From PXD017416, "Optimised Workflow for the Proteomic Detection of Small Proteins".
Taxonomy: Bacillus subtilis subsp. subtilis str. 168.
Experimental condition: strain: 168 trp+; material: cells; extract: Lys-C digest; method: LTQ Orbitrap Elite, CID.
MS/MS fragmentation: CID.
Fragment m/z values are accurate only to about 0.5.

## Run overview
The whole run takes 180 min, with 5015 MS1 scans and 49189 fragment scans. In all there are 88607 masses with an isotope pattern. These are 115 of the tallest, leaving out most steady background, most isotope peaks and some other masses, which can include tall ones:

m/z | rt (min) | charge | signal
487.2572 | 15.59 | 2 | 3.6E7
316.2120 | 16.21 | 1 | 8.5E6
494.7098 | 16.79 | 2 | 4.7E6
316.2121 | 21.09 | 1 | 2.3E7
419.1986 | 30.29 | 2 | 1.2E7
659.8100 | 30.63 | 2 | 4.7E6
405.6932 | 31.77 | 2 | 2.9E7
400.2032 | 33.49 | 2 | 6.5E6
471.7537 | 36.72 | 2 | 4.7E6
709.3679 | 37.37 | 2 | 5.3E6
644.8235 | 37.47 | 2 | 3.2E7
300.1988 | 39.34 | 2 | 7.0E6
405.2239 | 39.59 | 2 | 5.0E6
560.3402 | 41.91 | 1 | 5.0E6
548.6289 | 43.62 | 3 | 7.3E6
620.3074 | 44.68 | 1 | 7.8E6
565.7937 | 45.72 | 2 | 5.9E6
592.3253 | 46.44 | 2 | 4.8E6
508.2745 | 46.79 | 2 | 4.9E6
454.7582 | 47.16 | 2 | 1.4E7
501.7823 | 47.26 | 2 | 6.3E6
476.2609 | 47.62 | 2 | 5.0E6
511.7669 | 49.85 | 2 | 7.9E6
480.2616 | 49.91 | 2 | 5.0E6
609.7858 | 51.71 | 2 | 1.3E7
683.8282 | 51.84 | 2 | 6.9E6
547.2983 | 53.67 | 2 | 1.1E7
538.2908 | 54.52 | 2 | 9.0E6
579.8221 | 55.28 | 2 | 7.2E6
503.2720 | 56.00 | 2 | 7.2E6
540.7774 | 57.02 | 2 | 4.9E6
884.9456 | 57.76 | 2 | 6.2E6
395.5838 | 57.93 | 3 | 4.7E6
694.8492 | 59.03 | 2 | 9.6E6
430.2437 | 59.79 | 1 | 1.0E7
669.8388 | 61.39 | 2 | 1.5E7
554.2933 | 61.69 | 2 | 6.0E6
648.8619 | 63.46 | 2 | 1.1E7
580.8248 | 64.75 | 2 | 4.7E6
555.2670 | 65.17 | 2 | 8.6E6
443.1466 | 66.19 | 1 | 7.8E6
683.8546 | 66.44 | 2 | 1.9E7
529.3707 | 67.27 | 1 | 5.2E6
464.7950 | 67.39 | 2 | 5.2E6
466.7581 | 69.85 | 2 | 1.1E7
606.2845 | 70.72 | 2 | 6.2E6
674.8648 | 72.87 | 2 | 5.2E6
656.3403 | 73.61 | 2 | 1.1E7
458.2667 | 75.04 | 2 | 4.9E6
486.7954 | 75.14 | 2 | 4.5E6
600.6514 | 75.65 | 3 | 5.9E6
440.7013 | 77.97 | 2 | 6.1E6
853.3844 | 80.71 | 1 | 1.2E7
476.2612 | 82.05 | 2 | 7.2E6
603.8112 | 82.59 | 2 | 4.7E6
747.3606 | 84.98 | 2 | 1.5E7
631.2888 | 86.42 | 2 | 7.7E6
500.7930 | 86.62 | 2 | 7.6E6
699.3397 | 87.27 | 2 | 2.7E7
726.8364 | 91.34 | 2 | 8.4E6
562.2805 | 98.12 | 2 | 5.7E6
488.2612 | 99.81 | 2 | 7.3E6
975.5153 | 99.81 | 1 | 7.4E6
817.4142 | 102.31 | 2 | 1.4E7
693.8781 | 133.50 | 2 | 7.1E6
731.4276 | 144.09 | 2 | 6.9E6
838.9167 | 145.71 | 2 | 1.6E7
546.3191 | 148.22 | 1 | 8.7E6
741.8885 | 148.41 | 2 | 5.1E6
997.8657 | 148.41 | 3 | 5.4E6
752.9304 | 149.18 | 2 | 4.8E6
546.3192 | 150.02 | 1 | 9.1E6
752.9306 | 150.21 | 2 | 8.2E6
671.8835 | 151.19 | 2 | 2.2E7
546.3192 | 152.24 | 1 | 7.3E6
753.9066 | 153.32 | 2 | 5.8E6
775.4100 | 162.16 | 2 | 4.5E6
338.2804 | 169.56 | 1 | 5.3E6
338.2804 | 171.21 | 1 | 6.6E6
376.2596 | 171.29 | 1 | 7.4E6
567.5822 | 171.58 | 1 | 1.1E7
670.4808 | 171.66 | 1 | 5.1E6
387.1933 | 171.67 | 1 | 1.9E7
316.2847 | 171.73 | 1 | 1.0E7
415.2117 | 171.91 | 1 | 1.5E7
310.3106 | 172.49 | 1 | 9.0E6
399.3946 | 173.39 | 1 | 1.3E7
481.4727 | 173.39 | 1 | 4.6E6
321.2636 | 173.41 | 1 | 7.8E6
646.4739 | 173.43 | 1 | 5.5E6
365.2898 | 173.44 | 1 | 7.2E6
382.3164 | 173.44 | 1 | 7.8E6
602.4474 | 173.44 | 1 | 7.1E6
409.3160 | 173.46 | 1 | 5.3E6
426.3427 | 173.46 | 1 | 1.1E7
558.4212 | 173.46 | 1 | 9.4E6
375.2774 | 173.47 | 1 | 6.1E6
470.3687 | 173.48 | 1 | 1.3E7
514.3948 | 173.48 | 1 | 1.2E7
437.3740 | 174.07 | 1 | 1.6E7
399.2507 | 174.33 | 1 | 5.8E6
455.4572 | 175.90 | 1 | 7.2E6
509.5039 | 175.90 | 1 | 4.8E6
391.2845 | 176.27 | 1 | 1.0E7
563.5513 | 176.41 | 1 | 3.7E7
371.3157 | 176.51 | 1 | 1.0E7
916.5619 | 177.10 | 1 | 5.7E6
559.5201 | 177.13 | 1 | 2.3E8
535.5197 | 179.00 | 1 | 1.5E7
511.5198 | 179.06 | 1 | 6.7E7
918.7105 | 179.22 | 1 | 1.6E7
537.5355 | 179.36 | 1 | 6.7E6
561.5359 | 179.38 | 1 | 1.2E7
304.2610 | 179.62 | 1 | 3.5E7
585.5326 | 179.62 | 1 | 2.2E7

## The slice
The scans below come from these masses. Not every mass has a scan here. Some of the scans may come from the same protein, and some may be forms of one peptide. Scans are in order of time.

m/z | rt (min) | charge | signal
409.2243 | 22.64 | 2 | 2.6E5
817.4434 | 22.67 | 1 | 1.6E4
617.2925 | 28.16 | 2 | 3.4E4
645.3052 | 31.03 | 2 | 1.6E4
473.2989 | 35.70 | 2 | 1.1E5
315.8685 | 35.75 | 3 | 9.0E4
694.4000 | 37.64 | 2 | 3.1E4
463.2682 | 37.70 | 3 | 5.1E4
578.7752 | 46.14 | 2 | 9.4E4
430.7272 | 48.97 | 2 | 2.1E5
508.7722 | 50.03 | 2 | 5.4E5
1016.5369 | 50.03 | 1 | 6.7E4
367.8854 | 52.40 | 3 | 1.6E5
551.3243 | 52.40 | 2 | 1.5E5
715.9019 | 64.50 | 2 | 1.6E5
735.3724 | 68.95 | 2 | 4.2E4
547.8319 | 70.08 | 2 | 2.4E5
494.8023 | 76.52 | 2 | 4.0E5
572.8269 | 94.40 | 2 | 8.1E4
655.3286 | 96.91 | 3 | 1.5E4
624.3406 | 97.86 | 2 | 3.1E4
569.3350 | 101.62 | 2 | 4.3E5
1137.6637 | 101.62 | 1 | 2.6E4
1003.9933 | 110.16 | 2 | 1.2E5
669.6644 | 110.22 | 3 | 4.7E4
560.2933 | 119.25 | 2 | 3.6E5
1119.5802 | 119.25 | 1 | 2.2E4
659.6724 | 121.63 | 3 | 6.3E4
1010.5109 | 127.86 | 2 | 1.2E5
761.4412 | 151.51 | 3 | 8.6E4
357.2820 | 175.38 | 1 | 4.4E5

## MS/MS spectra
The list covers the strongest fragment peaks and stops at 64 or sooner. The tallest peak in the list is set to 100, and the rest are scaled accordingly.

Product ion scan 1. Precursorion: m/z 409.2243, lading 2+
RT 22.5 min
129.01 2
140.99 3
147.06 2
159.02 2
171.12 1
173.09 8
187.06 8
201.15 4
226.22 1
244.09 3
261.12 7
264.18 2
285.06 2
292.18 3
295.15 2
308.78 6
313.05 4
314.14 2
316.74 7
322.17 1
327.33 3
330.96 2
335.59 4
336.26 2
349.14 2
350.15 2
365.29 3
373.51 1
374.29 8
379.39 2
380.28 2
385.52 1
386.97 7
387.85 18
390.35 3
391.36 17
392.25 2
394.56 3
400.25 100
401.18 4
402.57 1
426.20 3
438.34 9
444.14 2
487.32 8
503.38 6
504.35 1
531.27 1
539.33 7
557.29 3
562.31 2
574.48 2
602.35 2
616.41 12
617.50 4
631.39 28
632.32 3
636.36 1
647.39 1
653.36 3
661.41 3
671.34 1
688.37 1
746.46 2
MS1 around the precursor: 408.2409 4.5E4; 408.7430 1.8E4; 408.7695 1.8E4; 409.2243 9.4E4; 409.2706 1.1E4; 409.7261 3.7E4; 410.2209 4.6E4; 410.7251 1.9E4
Ion assignments:
147.06,y1
261.12,y2
374.29,y3
487.32,y4
574.48,y5
631.39,y6
746.46,y7
187.06,b2
129.01,y1-H2O
313.05,b4-H2O
426.20,b5-H2O
539.33,b6-H2O
653.36,b7-H2O
159.02,a2
400.25,precursor-H2O²⁺
632.32,y6 iso1
Rank 1: ADGSLINK - 99%

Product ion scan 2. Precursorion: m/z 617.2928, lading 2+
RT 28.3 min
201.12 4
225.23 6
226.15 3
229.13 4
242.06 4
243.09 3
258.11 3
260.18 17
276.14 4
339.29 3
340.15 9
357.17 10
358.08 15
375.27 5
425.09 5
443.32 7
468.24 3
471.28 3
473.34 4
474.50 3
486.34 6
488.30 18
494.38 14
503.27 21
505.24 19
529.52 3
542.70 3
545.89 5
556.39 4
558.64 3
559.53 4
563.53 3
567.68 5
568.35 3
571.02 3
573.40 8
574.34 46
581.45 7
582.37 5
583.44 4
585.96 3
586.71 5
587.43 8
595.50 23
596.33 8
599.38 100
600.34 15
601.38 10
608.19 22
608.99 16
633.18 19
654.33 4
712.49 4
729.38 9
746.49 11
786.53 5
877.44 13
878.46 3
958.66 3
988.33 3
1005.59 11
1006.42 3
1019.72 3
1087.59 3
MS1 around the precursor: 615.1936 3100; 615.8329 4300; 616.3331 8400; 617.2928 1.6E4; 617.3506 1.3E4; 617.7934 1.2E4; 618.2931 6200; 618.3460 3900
Ion assignments:
276.14,y2
505.24,y5
633.18,y6
746.49,y7
877.44,y8
1005.59,y9
503.27,y9²⁺
229.13,b2
357.17,b3
488.30,b4
601.38,b5
729.38,b6
786.53,b7
1087.59,b10
258.11,y2-H2O
494.38,y9-H2O²⁺
339.29,b3-H2O
340.15,b3-NH3
471.28,b4-NH3
201.12,a2
608.19,precursor-H2O²⁺
878.46,y8 iso1
1006.42,y9 iso1
Rank 1: VEQMIQGGDEK - 99%

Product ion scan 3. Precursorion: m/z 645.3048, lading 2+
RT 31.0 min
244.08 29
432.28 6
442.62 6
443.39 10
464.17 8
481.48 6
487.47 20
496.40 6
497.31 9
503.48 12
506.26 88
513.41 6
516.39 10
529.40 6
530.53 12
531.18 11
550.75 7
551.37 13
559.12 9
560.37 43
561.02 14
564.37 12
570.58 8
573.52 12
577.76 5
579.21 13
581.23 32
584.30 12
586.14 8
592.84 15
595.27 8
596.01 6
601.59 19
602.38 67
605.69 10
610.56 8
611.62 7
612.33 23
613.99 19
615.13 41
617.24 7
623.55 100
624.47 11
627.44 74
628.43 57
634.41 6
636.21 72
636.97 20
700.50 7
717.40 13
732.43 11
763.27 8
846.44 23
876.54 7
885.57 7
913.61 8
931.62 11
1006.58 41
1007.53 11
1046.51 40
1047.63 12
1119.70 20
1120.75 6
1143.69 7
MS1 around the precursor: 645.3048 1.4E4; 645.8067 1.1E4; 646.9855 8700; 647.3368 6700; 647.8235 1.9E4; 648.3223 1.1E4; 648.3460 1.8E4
Ion assignments:
244.08,y2
717.40,y6
846.44,y7
1006.58,y8
1119.70,y9
560.37,y9²⁺
596.01,y10²⁺
573.52,b5
931.62,b8
1046.51,b9
1143.69,b10
700.50,y6-NH3
913.61,b8-H2O
636.21,precursor-H2O²⁺
1007.53,y8 iso1
1047.63,b9 iso1
1120.75,y9 iso1
Rank 1: VAIC[Carbamidomethyl]EQTEDPK - 99%

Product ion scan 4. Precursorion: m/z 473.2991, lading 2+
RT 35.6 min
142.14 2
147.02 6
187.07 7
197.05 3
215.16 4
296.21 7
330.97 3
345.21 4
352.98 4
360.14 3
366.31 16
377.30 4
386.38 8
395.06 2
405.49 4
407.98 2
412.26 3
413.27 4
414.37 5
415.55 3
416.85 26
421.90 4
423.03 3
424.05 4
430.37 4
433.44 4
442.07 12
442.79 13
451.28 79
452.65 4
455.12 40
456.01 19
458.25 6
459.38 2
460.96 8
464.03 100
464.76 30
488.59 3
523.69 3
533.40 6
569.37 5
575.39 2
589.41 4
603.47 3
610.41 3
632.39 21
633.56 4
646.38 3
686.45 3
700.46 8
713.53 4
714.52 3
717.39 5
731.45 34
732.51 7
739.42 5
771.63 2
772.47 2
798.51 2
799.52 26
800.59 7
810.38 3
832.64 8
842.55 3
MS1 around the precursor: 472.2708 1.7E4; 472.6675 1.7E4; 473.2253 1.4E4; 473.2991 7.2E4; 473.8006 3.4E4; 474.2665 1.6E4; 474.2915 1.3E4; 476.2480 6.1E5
Ion assignments:
377.30,y3
533.40,y4
632.39,y5
731.45,y6
366.31,y6²⁺
832.64,y7
416.85,y7²⁺
215.16,b2
413.27,b4
569.37,b5
700.46,b6
799.52,b7
197.05,b2-H2O
296.21,b3-H2O
187.07,a2
464.03,precursor-H2O²⁺
633.56,y5 iso1
732.51,y6 iso1
800.59,b7 iso1
Rank 1: LTVVRMVK - 99%

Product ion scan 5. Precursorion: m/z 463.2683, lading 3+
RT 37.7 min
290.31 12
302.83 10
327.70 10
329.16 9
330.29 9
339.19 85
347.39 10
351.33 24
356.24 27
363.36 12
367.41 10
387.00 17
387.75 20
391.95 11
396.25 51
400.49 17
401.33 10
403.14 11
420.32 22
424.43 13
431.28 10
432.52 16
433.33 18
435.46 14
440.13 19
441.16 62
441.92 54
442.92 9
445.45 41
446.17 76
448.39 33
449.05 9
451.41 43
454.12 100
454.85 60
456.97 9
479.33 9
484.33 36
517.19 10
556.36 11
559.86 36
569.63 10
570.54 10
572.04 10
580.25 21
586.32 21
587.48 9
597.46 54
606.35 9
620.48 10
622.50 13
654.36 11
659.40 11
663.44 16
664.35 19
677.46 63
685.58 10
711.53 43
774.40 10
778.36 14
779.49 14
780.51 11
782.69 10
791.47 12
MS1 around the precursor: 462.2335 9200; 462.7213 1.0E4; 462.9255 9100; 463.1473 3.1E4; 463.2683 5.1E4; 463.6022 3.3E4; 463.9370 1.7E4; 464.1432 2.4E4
Ion assignments:
580.25,y6
677.46,y7
339.19,y7²⁺
791.47,y8
396.25,y8²⁺
559.86,y11²⁺
484.33,b4
597.46,b5
711.53,b6
356.24,b6²⁺
433.33,b8²⁺
Rank 1: RILTINPGSTSTK - 99%

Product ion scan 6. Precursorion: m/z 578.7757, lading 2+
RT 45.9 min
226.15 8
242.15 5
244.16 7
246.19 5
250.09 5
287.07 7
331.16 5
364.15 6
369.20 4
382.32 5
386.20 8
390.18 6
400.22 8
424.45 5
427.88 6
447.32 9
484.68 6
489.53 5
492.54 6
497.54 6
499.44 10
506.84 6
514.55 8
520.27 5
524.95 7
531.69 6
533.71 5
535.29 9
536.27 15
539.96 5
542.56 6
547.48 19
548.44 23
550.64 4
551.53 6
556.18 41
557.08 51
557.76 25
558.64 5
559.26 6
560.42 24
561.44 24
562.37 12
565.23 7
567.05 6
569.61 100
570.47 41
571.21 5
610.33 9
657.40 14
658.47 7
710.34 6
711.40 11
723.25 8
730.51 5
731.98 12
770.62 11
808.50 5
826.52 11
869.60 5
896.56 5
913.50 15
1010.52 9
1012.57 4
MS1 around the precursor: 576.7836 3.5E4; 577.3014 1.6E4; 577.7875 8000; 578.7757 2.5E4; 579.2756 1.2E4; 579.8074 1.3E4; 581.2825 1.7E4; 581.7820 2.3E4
Ion assignments:
246.19,y2
447.32,y4
610.33,y5
711.40,y6
826.52,y7
913.50,y8
1012.57,y9
506.84,y9²⁺
244.16,b2
331.16,b3
710.34,b6
1010.52,b9
808.50,y7-H2O
896.56,y8-NH3
226.15,b2-H2O
569.61,precursor-H2O²⁺
Rank 1: [Carbamyl]-TVSDTYSNVK - 90%

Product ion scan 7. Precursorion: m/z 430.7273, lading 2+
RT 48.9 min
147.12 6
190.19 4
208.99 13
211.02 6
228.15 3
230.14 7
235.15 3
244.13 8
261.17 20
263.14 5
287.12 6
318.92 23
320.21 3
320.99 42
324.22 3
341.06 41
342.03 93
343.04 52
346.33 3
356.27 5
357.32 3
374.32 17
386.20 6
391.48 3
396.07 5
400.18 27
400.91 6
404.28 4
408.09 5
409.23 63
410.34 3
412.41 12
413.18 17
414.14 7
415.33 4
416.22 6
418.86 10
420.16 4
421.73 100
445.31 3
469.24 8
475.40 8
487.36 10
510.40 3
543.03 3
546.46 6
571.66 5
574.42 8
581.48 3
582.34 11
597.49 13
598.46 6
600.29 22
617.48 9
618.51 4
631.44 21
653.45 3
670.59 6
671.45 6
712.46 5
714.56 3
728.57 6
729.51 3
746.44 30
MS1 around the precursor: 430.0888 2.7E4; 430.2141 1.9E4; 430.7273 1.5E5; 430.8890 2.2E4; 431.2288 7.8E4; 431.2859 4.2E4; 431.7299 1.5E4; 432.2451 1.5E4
Compared with scan 1, this peptide measures about 43.01 Da heavier. Shared peaks include scan 1's y1, y2, y3, y4, y5, y6 and y7. Moved by the same mass: scan 1's b2 to 230.14.
Ion assignments:
147.12,y1
261.17,y2
374.32,y3
487.36,y4
574.42,y5
631.44,y6
746.44,y7
230.14,b2
287.12,b3
600.29,b6
469.24,b5-H2O
582.34,b6-H2O
421.73,precursor-H2O²⁺
Rank 1: [Carbamyl]-ADGSLINK - 80%

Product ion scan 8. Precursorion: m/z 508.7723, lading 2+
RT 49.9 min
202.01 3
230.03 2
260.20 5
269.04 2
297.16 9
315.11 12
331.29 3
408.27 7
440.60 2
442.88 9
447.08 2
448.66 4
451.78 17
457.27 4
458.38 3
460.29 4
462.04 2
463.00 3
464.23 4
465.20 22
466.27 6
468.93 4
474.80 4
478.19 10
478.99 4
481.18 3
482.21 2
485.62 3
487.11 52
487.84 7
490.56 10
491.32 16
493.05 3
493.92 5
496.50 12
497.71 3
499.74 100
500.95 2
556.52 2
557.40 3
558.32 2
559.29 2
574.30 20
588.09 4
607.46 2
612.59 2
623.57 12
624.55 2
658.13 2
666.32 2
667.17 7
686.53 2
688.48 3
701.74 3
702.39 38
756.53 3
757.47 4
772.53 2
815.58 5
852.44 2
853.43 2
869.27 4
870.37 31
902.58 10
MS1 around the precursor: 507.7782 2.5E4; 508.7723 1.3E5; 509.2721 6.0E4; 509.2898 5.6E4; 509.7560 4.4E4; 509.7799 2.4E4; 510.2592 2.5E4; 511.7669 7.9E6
Ion assignments:
260.20,y2
331.29,y3
460.29,y4
574.30,y5
702.39,y6
815.58,y7
902.58,y8
451.78,y8²⁺
202.01,b2
315.11,b3
757.47,b7
870.37,b8
297.16,b3-H2O
852.44,b8-H2O
442.88,y8-H2O²⁺ or b4
499.74,precursor-H2O²⁺
Rank 1: [Carbamyl]-ASLQNEAIK - 85%

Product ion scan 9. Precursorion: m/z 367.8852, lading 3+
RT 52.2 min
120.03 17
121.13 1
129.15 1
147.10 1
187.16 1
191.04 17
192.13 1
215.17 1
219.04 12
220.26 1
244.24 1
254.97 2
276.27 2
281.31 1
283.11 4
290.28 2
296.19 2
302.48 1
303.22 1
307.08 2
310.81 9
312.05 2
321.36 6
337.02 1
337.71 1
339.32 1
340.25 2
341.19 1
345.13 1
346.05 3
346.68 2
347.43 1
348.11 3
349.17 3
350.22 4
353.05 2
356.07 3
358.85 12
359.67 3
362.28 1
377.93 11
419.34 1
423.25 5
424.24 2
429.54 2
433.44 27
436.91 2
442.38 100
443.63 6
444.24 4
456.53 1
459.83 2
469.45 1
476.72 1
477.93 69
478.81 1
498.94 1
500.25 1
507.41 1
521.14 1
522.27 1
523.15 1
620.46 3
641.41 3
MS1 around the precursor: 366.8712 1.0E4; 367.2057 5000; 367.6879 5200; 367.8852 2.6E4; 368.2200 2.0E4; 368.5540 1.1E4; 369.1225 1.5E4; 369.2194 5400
Ion assignments:
641.41,y6
321.36,y6²⁺
377.93,y7²⁺
442.38,y8²⁺
477.93,y9²⁺
219.04,b2
348.11,b3
433.44,y8-H2O²⁺
191.04,a2
120.03,imm F
Rank 1: FAELGARIPK - 99%

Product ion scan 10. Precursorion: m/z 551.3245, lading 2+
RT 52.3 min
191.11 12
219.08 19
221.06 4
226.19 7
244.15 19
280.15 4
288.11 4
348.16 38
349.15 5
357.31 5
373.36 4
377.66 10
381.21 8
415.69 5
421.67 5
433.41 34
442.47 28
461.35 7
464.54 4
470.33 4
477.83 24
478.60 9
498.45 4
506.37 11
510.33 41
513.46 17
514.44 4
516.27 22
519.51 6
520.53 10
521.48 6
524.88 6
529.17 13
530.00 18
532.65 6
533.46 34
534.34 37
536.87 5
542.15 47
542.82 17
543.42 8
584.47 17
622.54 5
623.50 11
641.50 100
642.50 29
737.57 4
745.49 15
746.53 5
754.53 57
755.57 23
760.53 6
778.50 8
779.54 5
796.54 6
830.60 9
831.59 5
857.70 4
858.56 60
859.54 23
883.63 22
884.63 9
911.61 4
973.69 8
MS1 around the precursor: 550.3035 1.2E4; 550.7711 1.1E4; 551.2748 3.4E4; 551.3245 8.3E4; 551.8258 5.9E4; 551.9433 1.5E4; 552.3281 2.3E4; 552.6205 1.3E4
Same neutral mass as scan 9, at another charge and at about the same time. Shared peaks include that scan's b2, b3, y6, y8²⁺ and y9²⁺.
Ion assignments:
244.15,y2
357.31,y3
513.46,y4
584.47,y5
641.50,y6
754.53,y7
883.63,y8
442.47,y8²⁺
477.83,y9²⁺
219.08,b2
348.16,b3
461.35,b4
745.49,b7
858.56,b8
226.19,y2-H2O
623.50,y6-H2O
737.57,y7-NH3
191.11,a2
830.60,a8
433.41,a4 or y8-H2O²⁺
542.15,precursor-H2O²⁺
514.44,y4 iso1
642.50,y6 iso1
746.53,b7 iso1
755.57,y7 iso1
859.54,b8 iso1
884.63,y8 iso1
Rank 1: FAELGARIPK - 99%

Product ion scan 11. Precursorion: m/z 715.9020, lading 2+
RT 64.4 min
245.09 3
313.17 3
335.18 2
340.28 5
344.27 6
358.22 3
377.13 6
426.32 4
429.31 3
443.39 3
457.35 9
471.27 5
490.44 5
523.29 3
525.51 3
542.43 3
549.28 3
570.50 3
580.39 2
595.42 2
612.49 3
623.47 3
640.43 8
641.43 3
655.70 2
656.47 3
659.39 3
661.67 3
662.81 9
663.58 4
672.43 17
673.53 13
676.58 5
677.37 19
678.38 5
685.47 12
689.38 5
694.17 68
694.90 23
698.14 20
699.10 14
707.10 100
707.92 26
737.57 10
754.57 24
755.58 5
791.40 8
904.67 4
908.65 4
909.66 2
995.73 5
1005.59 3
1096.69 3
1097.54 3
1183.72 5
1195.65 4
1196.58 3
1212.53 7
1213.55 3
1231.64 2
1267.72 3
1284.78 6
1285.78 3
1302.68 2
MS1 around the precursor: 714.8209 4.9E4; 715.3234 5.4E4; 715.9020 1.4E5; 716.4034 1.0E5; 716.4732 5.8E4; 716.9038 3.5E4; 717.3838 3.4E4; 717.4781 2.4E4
Against scan 5, this peptide measures about 43.01 Da heavier. Recurring here: scan 5's y6, y7 and y8. Shifted by that mass: scan 5's b5 to 640.43, b6 to 754.57.
Ion assignments:
335.18,y3
523.29,y5
580.39,y6
677.37,y7
791.40,y8
904.67,y9
1005.59,y10
1231.64,y12
313.17,b2
426.32,b3
640.43,b5
754.57,b6
908.65,b8
995.73,b9
1096.69,b10
1183.72,b11
1284.78,b12
659.39,y7-H2O
623.47,b5-NH3
737.57,b6-NH3
1267.72,b12-NH3
612.49,a5
707.10,precursor-H2O²⁺
641.43,b5 iso1
678.38,y7 iso1
755.58,b6 iso1
909.66,b8 iso1
1285.78,b12 iso1
Rank 1: [Carbamyl]-RILTINPGSTSTK - 85%

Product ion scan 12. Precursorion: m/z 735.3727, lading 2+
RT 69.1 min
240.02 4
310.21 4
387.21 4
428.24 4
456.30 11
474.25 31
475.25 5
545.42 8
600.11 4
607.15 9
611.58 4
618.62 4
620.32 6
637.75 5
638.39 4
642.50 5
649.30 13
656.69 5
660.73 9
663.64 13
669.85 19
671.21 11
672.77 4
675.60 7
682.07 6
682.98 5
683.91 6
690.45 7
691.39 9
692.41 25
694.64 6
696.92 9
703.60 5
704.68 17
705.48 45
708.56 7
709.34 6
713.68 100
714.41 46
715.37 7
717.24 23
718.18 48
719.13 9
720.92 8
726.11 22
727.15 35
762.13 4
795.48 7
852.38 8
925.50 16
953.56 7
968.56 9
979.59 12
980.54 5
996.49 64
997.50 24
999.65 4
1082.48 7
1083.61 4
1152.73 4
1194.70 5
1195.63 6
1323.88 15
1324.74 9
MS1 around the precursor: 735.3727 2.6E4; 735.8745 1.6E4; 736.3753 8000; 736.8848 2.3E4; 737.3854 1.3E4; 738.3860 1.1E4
Ion assignments:
474.25,y4
545.42,y5
708.56,y6
795.48,y7
852.38,y8
999.65,y9
607.15,y11²⁺
663.64,y12²⁺
925.50,b8
996.49,b9
1323.88,b12
456.30,y4-H2O
690.45,y6-H2O
691.39,y6-NH3
1195.63,y11-NH3
240.02,b2-H2O
979.59,b9-NH3
968.56,a9
475.25,y4 iso1
980.54,b9-NH3 iso1
997.50,b9 iso1
1324.74,b12 iso1
Rank 1: [Carbamyl]-TIGRFGSYAPTEK - 85%

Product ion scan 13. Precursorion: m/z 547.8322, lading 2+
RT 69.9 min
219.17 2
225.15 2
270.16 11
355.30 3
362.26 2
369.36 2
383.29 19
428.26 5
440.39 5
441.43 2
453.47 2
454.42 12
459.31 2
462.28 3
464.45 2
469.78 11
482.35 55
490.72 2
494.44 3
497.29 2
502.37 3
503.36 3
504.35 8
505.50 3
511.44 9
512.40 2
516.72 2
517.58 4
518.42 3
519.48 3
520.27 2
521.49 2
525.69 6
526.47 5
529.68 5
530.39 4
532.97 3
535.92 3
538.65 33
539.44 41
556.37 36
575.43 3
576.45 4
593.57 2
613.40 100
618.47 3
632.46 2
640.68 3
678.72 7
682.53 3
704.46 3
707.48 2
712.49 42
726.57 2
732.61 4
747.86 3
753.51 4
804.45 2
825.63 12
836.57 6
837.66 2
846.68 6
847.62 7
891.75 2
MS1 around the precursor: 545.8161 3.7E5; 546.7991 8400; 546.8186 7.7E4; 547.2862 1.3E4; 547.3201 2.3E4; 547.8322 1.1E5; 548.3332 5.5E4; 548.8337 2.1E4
Ion assignments:
362.26,y4
459.31,y5
556.37,y6
613.40,y7
712.49,y8
825.63,y9
469.78,y10²⁺
270.16,b3
383.29,b4
482.35,b5
464.45,b5-H2O
618.47,b7-H2O
355.30,a4
454.42,a5
511.44,a6
538.65,precursor-H2O²⁺
Rank 1: GVLLVGPPGTGK - 99%

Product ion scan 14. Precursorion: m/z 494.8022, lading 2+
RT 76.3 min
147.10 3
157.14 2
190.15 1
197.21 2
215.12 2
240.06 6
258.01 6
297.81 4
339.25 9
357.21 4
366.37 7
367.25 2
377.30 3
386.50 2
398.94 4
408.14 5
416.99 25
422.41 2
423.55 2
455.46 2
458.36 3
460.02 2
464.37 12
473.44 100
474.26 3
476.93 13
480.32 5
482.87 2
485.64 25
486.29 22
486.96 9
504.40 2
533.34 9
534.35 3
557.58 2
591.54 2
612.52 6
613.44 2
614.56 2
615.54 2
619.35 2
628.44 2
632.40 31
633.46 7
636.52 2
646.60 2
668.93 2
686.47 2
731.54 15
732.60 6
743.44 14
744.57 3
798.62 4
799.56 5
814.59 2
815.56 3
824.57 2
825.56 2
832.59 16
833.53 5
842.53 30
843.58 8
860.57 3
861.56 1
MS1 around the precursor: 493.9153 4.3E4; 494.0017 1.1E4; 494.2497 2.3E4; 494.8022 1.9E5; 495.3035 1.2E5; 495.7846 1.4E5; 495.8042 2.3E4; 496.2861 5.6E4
Compared with scan 4, the neutral mass is about 43.01 Da heavier. Recurring here: that scan's y3, y4, y5, y6, y7 and y7²⁺. Shifted by that mass: scan 4's b5 to 612.52, b6 to 743.44, b7 to 842.53.
Ion assignments:
147.10,y1
377.30,y3
533.34,y4
632.40,y5
731.54,y6
832.59,y7
416.99,y7²⁺
157.14,b1
357.21,b3
612.52,b5
743.44,b6
842.53,b7
815.56,y7-NH3
240.06,b2-H2O
339.25,b3-H2O
825.56,b7-NH3
485.64,precursor-H2O²⁺
534.35,y4 iso1
613.44,b5 iso1
633.46,y5 iso1
732.60,y6 iso1
744.57,b6 iso1
833.53,y7 iso1
843.58,b7 iso1
Rank 1: [Carbamyl]-LTVVRMVK - 85%

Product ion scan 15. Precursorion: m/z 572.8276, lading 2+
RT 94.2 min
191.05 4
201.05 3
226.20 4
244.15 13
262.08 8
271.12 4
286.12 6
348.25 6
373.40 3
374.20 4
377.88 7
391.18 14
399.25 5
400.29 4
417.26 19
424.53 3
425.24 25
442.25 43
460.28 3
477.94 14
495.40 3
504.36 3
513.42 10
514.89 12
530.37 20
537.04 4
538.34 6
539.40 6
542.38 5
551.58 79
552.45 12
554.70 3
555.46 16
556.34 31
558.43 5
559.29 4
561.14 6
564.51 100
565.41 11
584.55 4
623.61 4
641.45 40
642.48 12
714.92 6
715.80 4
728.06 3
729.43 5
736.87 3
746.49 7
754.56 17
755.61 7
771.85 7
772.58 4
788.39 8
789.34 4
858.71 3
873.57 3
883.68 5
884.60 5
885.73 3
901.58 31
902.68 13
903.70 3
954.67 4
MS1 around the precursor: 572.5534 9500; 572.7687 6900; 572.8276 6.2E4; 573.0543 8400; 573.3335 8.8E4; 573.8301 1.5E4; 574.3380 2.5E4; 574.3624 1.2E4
Against scan 10, the neutral mass is about 43.01 Da heavier. The peaks in common include that scan's y4, y5, y6, y7, y8²⁺ and y9²⁺. Shifted by that mass: that scan's b2 to 262.08, b3 to 391.18, b4 to 504.36, b7 to 788.39, b8 to 901.58.
Ion assignments:
513.42,y4
584.55,y5
641.45,y6
754.56,y7
442.25,y8²⁺
954.67,y9
477.94,y9²⁺
191.05,b1
262.08,b2
391.18,b3
504.36,b4
788.39,b7
901.58,b8
226.20,y2-H2O
495.40,y4-H2O
873.57,a8
244.15,y2 or b2-H2O
642.48,y6 iso1
755.61,y7 iso1
789.34,b7 iso1
902.68,b8 iso1
Rank 1: [Carbamyl]-FAELGARIPK - 90%

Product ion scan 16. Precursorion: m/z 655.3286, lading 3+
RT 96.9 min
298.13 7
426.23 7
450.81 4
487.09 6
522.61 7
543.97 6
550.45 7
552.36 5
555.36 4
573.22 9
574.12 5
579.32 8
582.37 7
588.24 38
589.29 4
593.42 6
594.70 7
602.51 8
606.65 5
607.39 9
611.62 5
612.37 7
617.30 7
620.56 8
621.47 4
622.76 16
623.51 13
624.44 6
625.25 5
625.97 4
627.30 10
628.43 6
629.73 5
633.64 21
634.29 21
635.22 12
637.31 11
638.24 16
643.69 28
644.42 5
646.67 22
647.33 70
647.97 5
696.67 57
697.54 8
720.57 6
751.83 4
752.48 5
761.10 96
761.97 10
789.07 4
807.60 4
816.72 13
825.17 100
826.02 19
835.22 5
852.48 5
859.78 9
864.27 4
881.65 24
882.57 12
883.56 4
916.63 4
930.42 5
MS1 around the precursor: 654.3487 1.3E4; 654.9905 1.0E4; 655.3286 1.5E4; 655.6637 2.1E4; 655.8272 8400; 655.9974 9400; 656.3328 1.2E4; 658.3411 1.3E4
Ion assignments:
579.32,y10²⁺
696.67,y12²⁺
761.10,y13²⁺
825.17,y14²⁺
881.65,y15²⁺
588.24,y15³⁺
573.22,b5
298.13,b3-H2O
426.23,b4-H2O
622.76,y11²⁺ or b11-H2O²⁺
574.12,b5 iso1
Rank 1: DSLQEFSNANRLDLVDK - 99%

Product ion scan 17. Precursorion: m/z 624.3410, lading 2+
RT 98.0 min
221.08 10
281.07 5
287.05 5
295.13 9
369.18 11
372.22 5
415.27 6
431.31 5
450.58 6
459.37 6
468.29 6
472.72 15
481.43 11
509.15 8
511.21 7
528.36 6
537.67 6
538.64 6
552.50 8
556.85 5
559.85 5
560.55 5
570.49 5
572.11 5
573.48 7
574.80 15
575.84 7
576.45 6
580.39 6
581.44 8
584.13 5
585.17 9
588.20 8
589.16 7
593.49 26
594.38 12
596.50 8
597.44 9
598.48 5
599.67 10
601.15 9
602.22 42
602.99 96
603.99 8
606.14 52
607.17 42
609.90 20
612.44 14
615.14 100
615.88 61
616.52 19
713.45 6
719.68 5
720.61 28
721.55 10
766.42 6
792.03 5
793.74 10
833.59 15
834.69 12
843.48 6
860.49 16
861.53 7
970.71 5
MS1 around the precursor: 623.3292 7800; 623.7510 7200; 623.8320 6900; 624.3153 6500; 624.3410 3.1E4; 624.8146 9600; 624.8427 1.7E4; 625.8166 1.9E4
Ion assignments:
459.37,y4
573.48,y5
720.61,y6
833.59,y7
481.43,y8²⁺
574.80,y10²⁺
287.05,b3
415.27,b4
528.36,b5
860.49,b8
511.21,b5-NH3
843.48,b8-NH3
615.14,precursor-H2O²⁺
721.55,y6 iso1
861.53,b8 iso1
Rank 1: [Carbamyl]-GADQIFNALKK - 70%

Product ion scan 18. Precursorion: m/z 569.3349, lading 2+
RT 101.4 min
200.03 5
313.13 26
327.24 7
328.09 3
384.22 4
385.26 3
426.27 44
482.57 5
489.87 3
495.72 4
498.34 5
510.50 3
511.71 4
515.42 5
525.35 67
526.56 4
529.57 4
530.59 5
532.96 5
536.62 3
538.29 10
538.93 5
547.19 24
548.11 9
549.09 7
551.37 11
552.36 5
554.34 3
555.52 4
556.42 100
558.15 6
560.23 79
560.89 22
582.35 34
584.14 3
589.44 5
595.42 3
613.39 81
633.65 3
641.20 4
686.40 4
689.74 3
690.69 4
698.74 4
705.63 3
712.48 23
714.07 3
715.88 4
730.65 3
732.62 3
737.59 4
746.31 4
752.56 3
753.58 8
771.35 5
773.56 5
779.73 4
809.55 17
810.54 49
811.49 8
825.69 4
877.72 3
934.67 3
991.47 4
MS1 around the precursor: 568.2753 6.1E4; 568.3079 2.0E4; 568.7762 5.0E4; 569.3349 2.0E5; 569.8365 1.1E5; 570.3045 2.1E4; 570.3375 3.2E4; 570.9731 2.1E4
Compared with scan 13, this peptide measures about 43.01 Da heavier. The peaks in common include that scan's y6, y7 and y8. Shifted by that mass: that scan's b3 to 313.13, b4 to 426.27, b5 to 525.35.
Ion assignments:
556.42,y6
613.39,y7
712.48,y8
200.03,b2
313.13,b3
426.27,b4
525.35,b5
582.35,b6
934.67,b10
991.47,b11
538.29,y6-H2O
595.42,y7-H2O
560.23,precursor-H2O²⁺
Rank 1: [Carbamyl]-GVLLVGPPGTGK - 90%

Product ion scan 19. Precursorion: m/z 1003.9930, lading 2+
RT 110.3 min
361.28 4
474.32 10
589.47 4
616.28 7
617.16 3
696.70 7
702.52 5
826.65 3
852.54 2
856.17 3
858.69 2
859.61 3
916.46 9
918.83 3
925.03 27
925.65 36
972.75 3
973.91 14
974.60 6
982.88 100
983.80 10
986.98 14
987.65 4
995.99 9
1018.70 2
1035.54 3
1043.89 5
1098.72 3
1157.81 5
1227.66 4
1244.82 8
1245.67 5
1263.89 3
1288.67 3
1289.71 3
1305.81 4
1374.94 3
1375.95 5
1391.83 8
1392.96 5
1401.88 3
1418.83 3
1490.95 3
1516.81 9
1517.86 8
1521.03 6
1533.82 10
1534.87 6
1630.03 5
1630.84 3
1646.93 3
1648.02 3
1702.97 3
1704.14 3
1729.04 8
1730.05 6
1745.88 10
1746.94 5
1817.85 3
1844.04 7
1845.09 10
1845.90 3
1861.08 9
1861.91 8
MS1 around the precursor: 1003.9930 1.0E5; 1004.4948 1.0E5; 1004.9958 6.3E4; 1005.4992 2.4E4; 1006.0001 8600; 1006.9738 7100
Ion assignments:
361.28,y3
474.32,y4
589.47,y5
702.52,y6
858.69,y7
972.75,y8
1157.81,y10
1244.82,y11
1391.83,y12
696.70,y12²⁺
1521.03,y13
925.03,y16²⁺
616.28,b5
1035.54,b9
1305.81,b11
1418.83,b12
1533.82,b13
1646.93,b14
1745.88,b15
1861.08,b16
1227.66,y11-NH3
1374.94,y12-NH3
1288.67,b11-NH3
1401.88,b12-NH3
1516.81,b13-NH3
1630.03,b14-NH3
1729.04,b15-NH3
1844.04,b16-NH3
916.46,y16-H2O²⁺ or y16-NH3²⁺
617.16,b5 iso1
1245.67,y11 iso1
1289.71,b11-NH3 iso1
1392.96,y12 iso1
1517.86,b13-NH3 iso1
1534.87,b13 iso1
1648.02,b14 iso1
1730.05,b15-NH3 iso1
1746.94,b15 iso1
1861.91,b16 iso1
Rank 1: [Carbamyl]-DSLQEFSNANRLDLVDK - 85%

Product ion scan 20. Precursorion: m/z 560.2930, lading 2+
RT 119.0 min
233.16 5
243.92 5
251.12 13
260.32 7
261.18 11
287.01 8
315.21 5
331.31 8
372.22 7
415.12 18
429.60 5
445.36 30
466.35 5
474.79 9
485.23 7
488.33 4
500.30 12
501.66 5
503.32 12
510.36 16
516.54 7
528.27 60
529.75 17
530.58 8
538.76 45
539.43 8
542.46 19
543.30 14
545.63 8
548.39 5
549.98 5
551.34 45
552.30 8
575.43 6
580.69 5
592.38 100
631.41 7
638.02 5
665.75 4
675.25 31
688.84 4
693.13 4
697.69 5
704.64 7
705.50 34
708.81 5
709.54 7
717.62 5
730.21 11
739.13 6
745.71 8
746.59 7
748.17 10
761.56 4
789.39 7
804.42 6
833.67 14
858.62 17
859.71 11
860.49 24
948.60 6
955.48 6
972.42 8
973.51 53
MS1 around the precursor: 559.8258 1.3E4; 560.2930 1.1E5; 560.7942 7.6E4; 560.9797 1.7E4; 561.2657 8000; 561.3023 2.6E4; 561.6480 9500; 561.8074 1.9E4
Ion assignments:
260.32,y2
331.31,y3
445.36,y4
592.38,y5
705.50,y6
833.67,y7
948.60,y8
474.79,y8²⁺
287.01,b3
415.12,b4
528.27,b5
675.25,b6
789.39,b7
860.49,b8
973.51,b9
575.43,y5-NH3
955.48,b9-H2O
500.30,a5
510.36,b5-H2O or y9²⁺
551.34,precursor-H2O²⁺
Rank 1: [Carbamyl]-GADQIFNALK - 90%

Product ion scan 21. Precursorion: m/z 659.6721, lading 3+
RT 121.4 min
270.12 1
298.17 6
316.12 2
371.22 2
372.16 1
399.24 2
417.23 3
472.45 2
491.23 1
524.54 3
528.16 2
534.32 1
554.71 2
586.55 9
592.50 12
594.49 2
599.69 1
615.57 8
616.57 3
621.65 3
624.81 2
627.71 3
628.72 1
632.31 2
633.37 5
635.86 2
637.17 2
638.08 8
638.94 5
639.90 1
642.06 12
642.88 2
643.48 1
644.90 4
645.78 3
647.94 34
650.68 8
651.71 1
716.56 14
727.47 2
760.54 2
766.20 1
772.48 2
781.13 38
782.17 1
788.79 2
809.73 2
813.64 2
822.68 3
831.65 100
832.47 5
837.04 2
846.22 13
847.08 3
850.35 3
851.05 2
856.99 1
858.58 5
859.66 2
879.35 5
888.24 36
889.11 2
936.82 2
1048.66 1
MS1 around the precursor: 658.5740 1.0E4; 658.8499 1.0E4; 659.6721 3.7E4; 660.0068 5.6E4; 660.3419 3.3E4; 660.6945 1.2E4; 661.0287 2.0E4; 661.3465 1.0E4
Ion assignments:
594.49,y10²⁺
716.56,y12²⁺
781.13,y13²⁺
831.65,y14²⁺
888.24,y15²⁺
592.50,y15³⁺
417.23,b4
298.17,b3-H2O
Rank 1: DSLTEDEELTVLSRELK - 90%

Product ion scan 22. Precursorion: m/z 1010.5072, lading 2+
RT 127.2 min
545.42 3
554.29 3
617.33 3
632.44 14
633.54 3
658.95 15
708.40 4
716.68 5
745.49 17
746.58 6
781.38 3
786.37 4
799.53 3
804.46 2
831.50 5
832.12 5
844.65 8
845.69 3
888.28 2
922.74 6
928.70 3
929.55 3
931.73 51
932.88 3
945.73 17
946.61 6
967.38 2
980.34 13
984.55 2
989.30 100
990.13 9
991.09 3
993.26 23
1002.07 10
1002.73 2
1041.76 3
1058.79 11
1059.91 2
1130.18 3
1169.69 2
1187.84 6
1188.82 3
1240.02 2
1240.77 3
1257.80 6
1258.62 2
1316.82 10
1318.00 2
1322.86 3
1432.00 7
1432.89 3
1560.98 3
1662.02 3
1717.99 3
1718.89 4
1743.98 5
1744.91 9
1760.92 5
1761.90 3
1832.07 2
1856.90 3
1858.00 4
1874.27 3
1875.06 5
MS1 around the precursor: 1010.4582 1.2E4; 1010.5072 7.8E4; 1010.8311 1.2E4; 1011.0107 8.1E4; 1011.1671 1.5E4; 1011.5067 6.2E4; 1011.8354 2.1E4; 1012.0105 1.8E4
Relative to scan 21, the neutral mass is about 43.01 Da heavier. The peaks in common include scan 21's y12²⁺, y14²⁺ and y15²⁺.
Ion assignments:
545.42,y4
632.44,y5
745.49,y6
844.65,y7
945.73,y8
1058.79,y9
1187.84,y10
1316.82,y11
658.95,y11²⁺
1432.00,y12
716.68,y12²⁺
1560.98,y13
1662.02,y14
831.50,y14²⁺
888.28,y15²⁺
931.73,y16²⁺
1760.92,b15
928.70,y8-NH3
1041.76,y9-NH3
1257.80,b11-H2O
1743.98,b15-NH3
1856.90,b16-NH3
633.54,y5 iso1
746.58,y6 iso1
845.69,y7 iso1
946.61,y8 iso1
1059.91,y9 iso1
1188.82,y10 iso1
1258.62,b11-H2O iso1
1318.00,y11 iso1
1432.89,y12 iso1
1761.90,b15 iso1
1858.00,b16-NH3 iso1
Rank 1: [Carbamyl]-DSLTEDEELTVLSRELK - 85%

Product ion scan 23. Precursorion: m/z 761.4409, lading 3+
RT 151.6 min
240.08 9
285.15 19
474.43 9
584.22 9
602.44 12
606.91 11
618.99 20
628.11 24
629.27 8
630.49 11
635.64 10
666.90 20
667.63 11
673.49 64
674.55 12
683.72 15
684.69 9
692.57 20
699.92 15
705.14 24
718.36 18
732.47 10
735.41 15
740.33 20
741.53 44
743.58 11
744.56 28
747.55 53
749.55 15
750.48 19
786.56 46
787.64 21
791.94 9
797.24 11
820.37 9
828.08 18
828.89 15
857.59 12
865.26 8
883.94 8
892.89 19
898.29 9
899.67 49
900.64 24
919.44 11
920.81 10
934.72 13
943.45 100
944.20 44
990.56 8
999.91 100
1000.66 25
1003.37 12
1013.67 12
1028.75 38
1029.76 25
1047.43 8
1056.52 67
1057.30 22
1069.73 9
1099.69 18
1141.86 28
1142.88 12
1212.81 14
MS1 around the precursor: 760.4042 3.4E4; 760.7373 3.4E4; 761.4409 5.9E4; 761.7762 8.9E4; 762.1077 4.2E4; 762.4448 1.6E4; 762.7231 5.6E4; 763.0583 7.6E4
Ion assignments:
474.43,y4
602.44,y5
673.49,y6
786.56,y7
899.67,y8
1028.75,y9
1141.86,y10
635.64,y11²⁺
828.08,y14²⁺
892.89,y15²⁺
943.45,y16²⁺
999.91,y17²⁺
1056.52,y18²⁺
285.15,b2
1013.67,b8
628.11,b10²⁺
692.57,b11²⁺
674.55,y6 iso1
787.64,y7 iso1
900.64,y8 iso1
1029.76,y9 iso1
1142.88,y10 iso1
Rank 1: [Carbamyl]-QILTENRDKLELIAQTLLK - 85%

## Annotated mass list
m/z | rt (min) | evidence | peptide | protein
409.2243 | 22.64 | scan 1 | ADGSLINK | yqeY
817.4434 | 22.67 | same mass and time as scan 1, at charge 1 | ADGSLINK | yqeY
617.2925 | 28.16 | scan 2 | VEQMIQGGDEK | buk
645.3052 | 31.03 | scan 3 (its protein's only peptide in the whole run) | VAIC[Carbamidomethyl]EQTEDPK | mutS (rests on one peptide)
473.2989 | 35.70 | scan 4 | LTVVRMVK | yqeY
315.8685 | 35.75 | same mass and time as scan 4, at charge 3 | LTVVRMVK | yqeY
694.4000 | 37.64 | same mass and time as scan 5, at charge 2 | RILTINPGSTSTK | buk
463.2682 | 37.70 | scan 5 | RILTINPGSTSTK | buk
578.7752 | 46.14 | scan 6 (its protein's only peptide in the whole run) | [Carbamyl]-TVSDTYSNVK | yjcM (rests on one peptide)
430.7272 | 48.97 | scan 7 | [Carbamyl]-ADGSLINK (uncertain) | yqeY, if the peptide is right
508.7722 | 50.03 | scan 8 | [Carbamyl]-ASLQNEAIK | yqeY
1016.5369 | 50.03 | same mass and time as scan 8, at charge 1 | [Carbamyl]-ASLQNEAIK | yqeY
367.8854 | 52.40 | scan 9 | FAELGARIPK | ftsH
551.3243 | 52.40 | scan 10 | FAELGARIPK | ftsH
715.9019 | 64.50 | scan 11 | [Carbamyl]-RILTINPGSTSTK | buk
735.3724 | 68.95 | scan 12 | [Carbamyl]-TIGRFGSYAPTEK | rasP
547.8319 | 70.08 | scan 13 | GVLLVGPPGTGK | ftsH
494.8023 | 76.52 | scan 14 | [Carbamyl]-LTVVRMVK | yqeY
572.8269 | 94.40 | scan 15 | [Carbamyl]-FAELGARIPK | ftsH
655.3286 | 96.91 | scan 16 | DSLQEFSNANRLDLVDK | yqeY
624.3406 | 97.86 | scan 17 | [Carbamyl]-GADQIFNALKK (uncertain) | ftsH, if the peptide is right
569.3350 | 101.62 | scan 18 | [Carbamyl]-GVLLVGPPGTGK | ftsH
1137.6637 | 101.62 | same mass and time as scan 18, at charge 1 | [Carbamyl]-GVLLVGPPGTGK | ftsH
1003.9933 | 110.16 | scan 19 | [Carbamyl]-DSLQEFSNANRLDLVDK | yqeY
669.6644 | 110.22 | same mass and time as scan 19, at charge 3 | [Carbamyl]-DSLQEFSNANRLDLVDK | yqeY
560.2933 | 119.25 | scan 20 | [Carbamyl]-GADQIFNALK | ftsH
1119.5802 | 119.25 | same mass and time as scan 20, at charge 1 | [Carbamyl]-GADQIFNALK | ftsH
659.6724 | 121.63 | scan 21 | DSLTEDEELTVLSRELK | yqeY
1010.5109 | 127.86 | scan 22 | [Carbamyl]-DSLTEDEELTVLSRELK | yqeY
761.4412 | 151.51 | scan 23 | [Carbamyl]-QILTENRDKLELIAQTLLK | ftsH
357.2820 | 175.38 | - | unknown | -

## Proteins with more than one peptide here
- Scans 1, 4, 8, 14, 16, 19, 21 and 22: 5 peptides of Uncharacterized protein YqeY (yqeY, P54464). These scans cover residues 23-39, 43-59, 63-79 and 134-141 of its 148 residues. Scan 7 may belong here too.
- Scans 2, 5 and 11: 2 peptides of Probable butyrate kinase (buk, P54532). These scans cover residues 9-21 and 265-275 of its 363 residues.
- Scans 9, 10, 13, 15, 18, 20 and 23: 4 peptides of ATP-dependent zinc metalloprotease FtsH (ftsH, P37476). These scans cover residues 85-94, 186-207 and 570-588 of its 637 residues. Scan 17 may belong here too.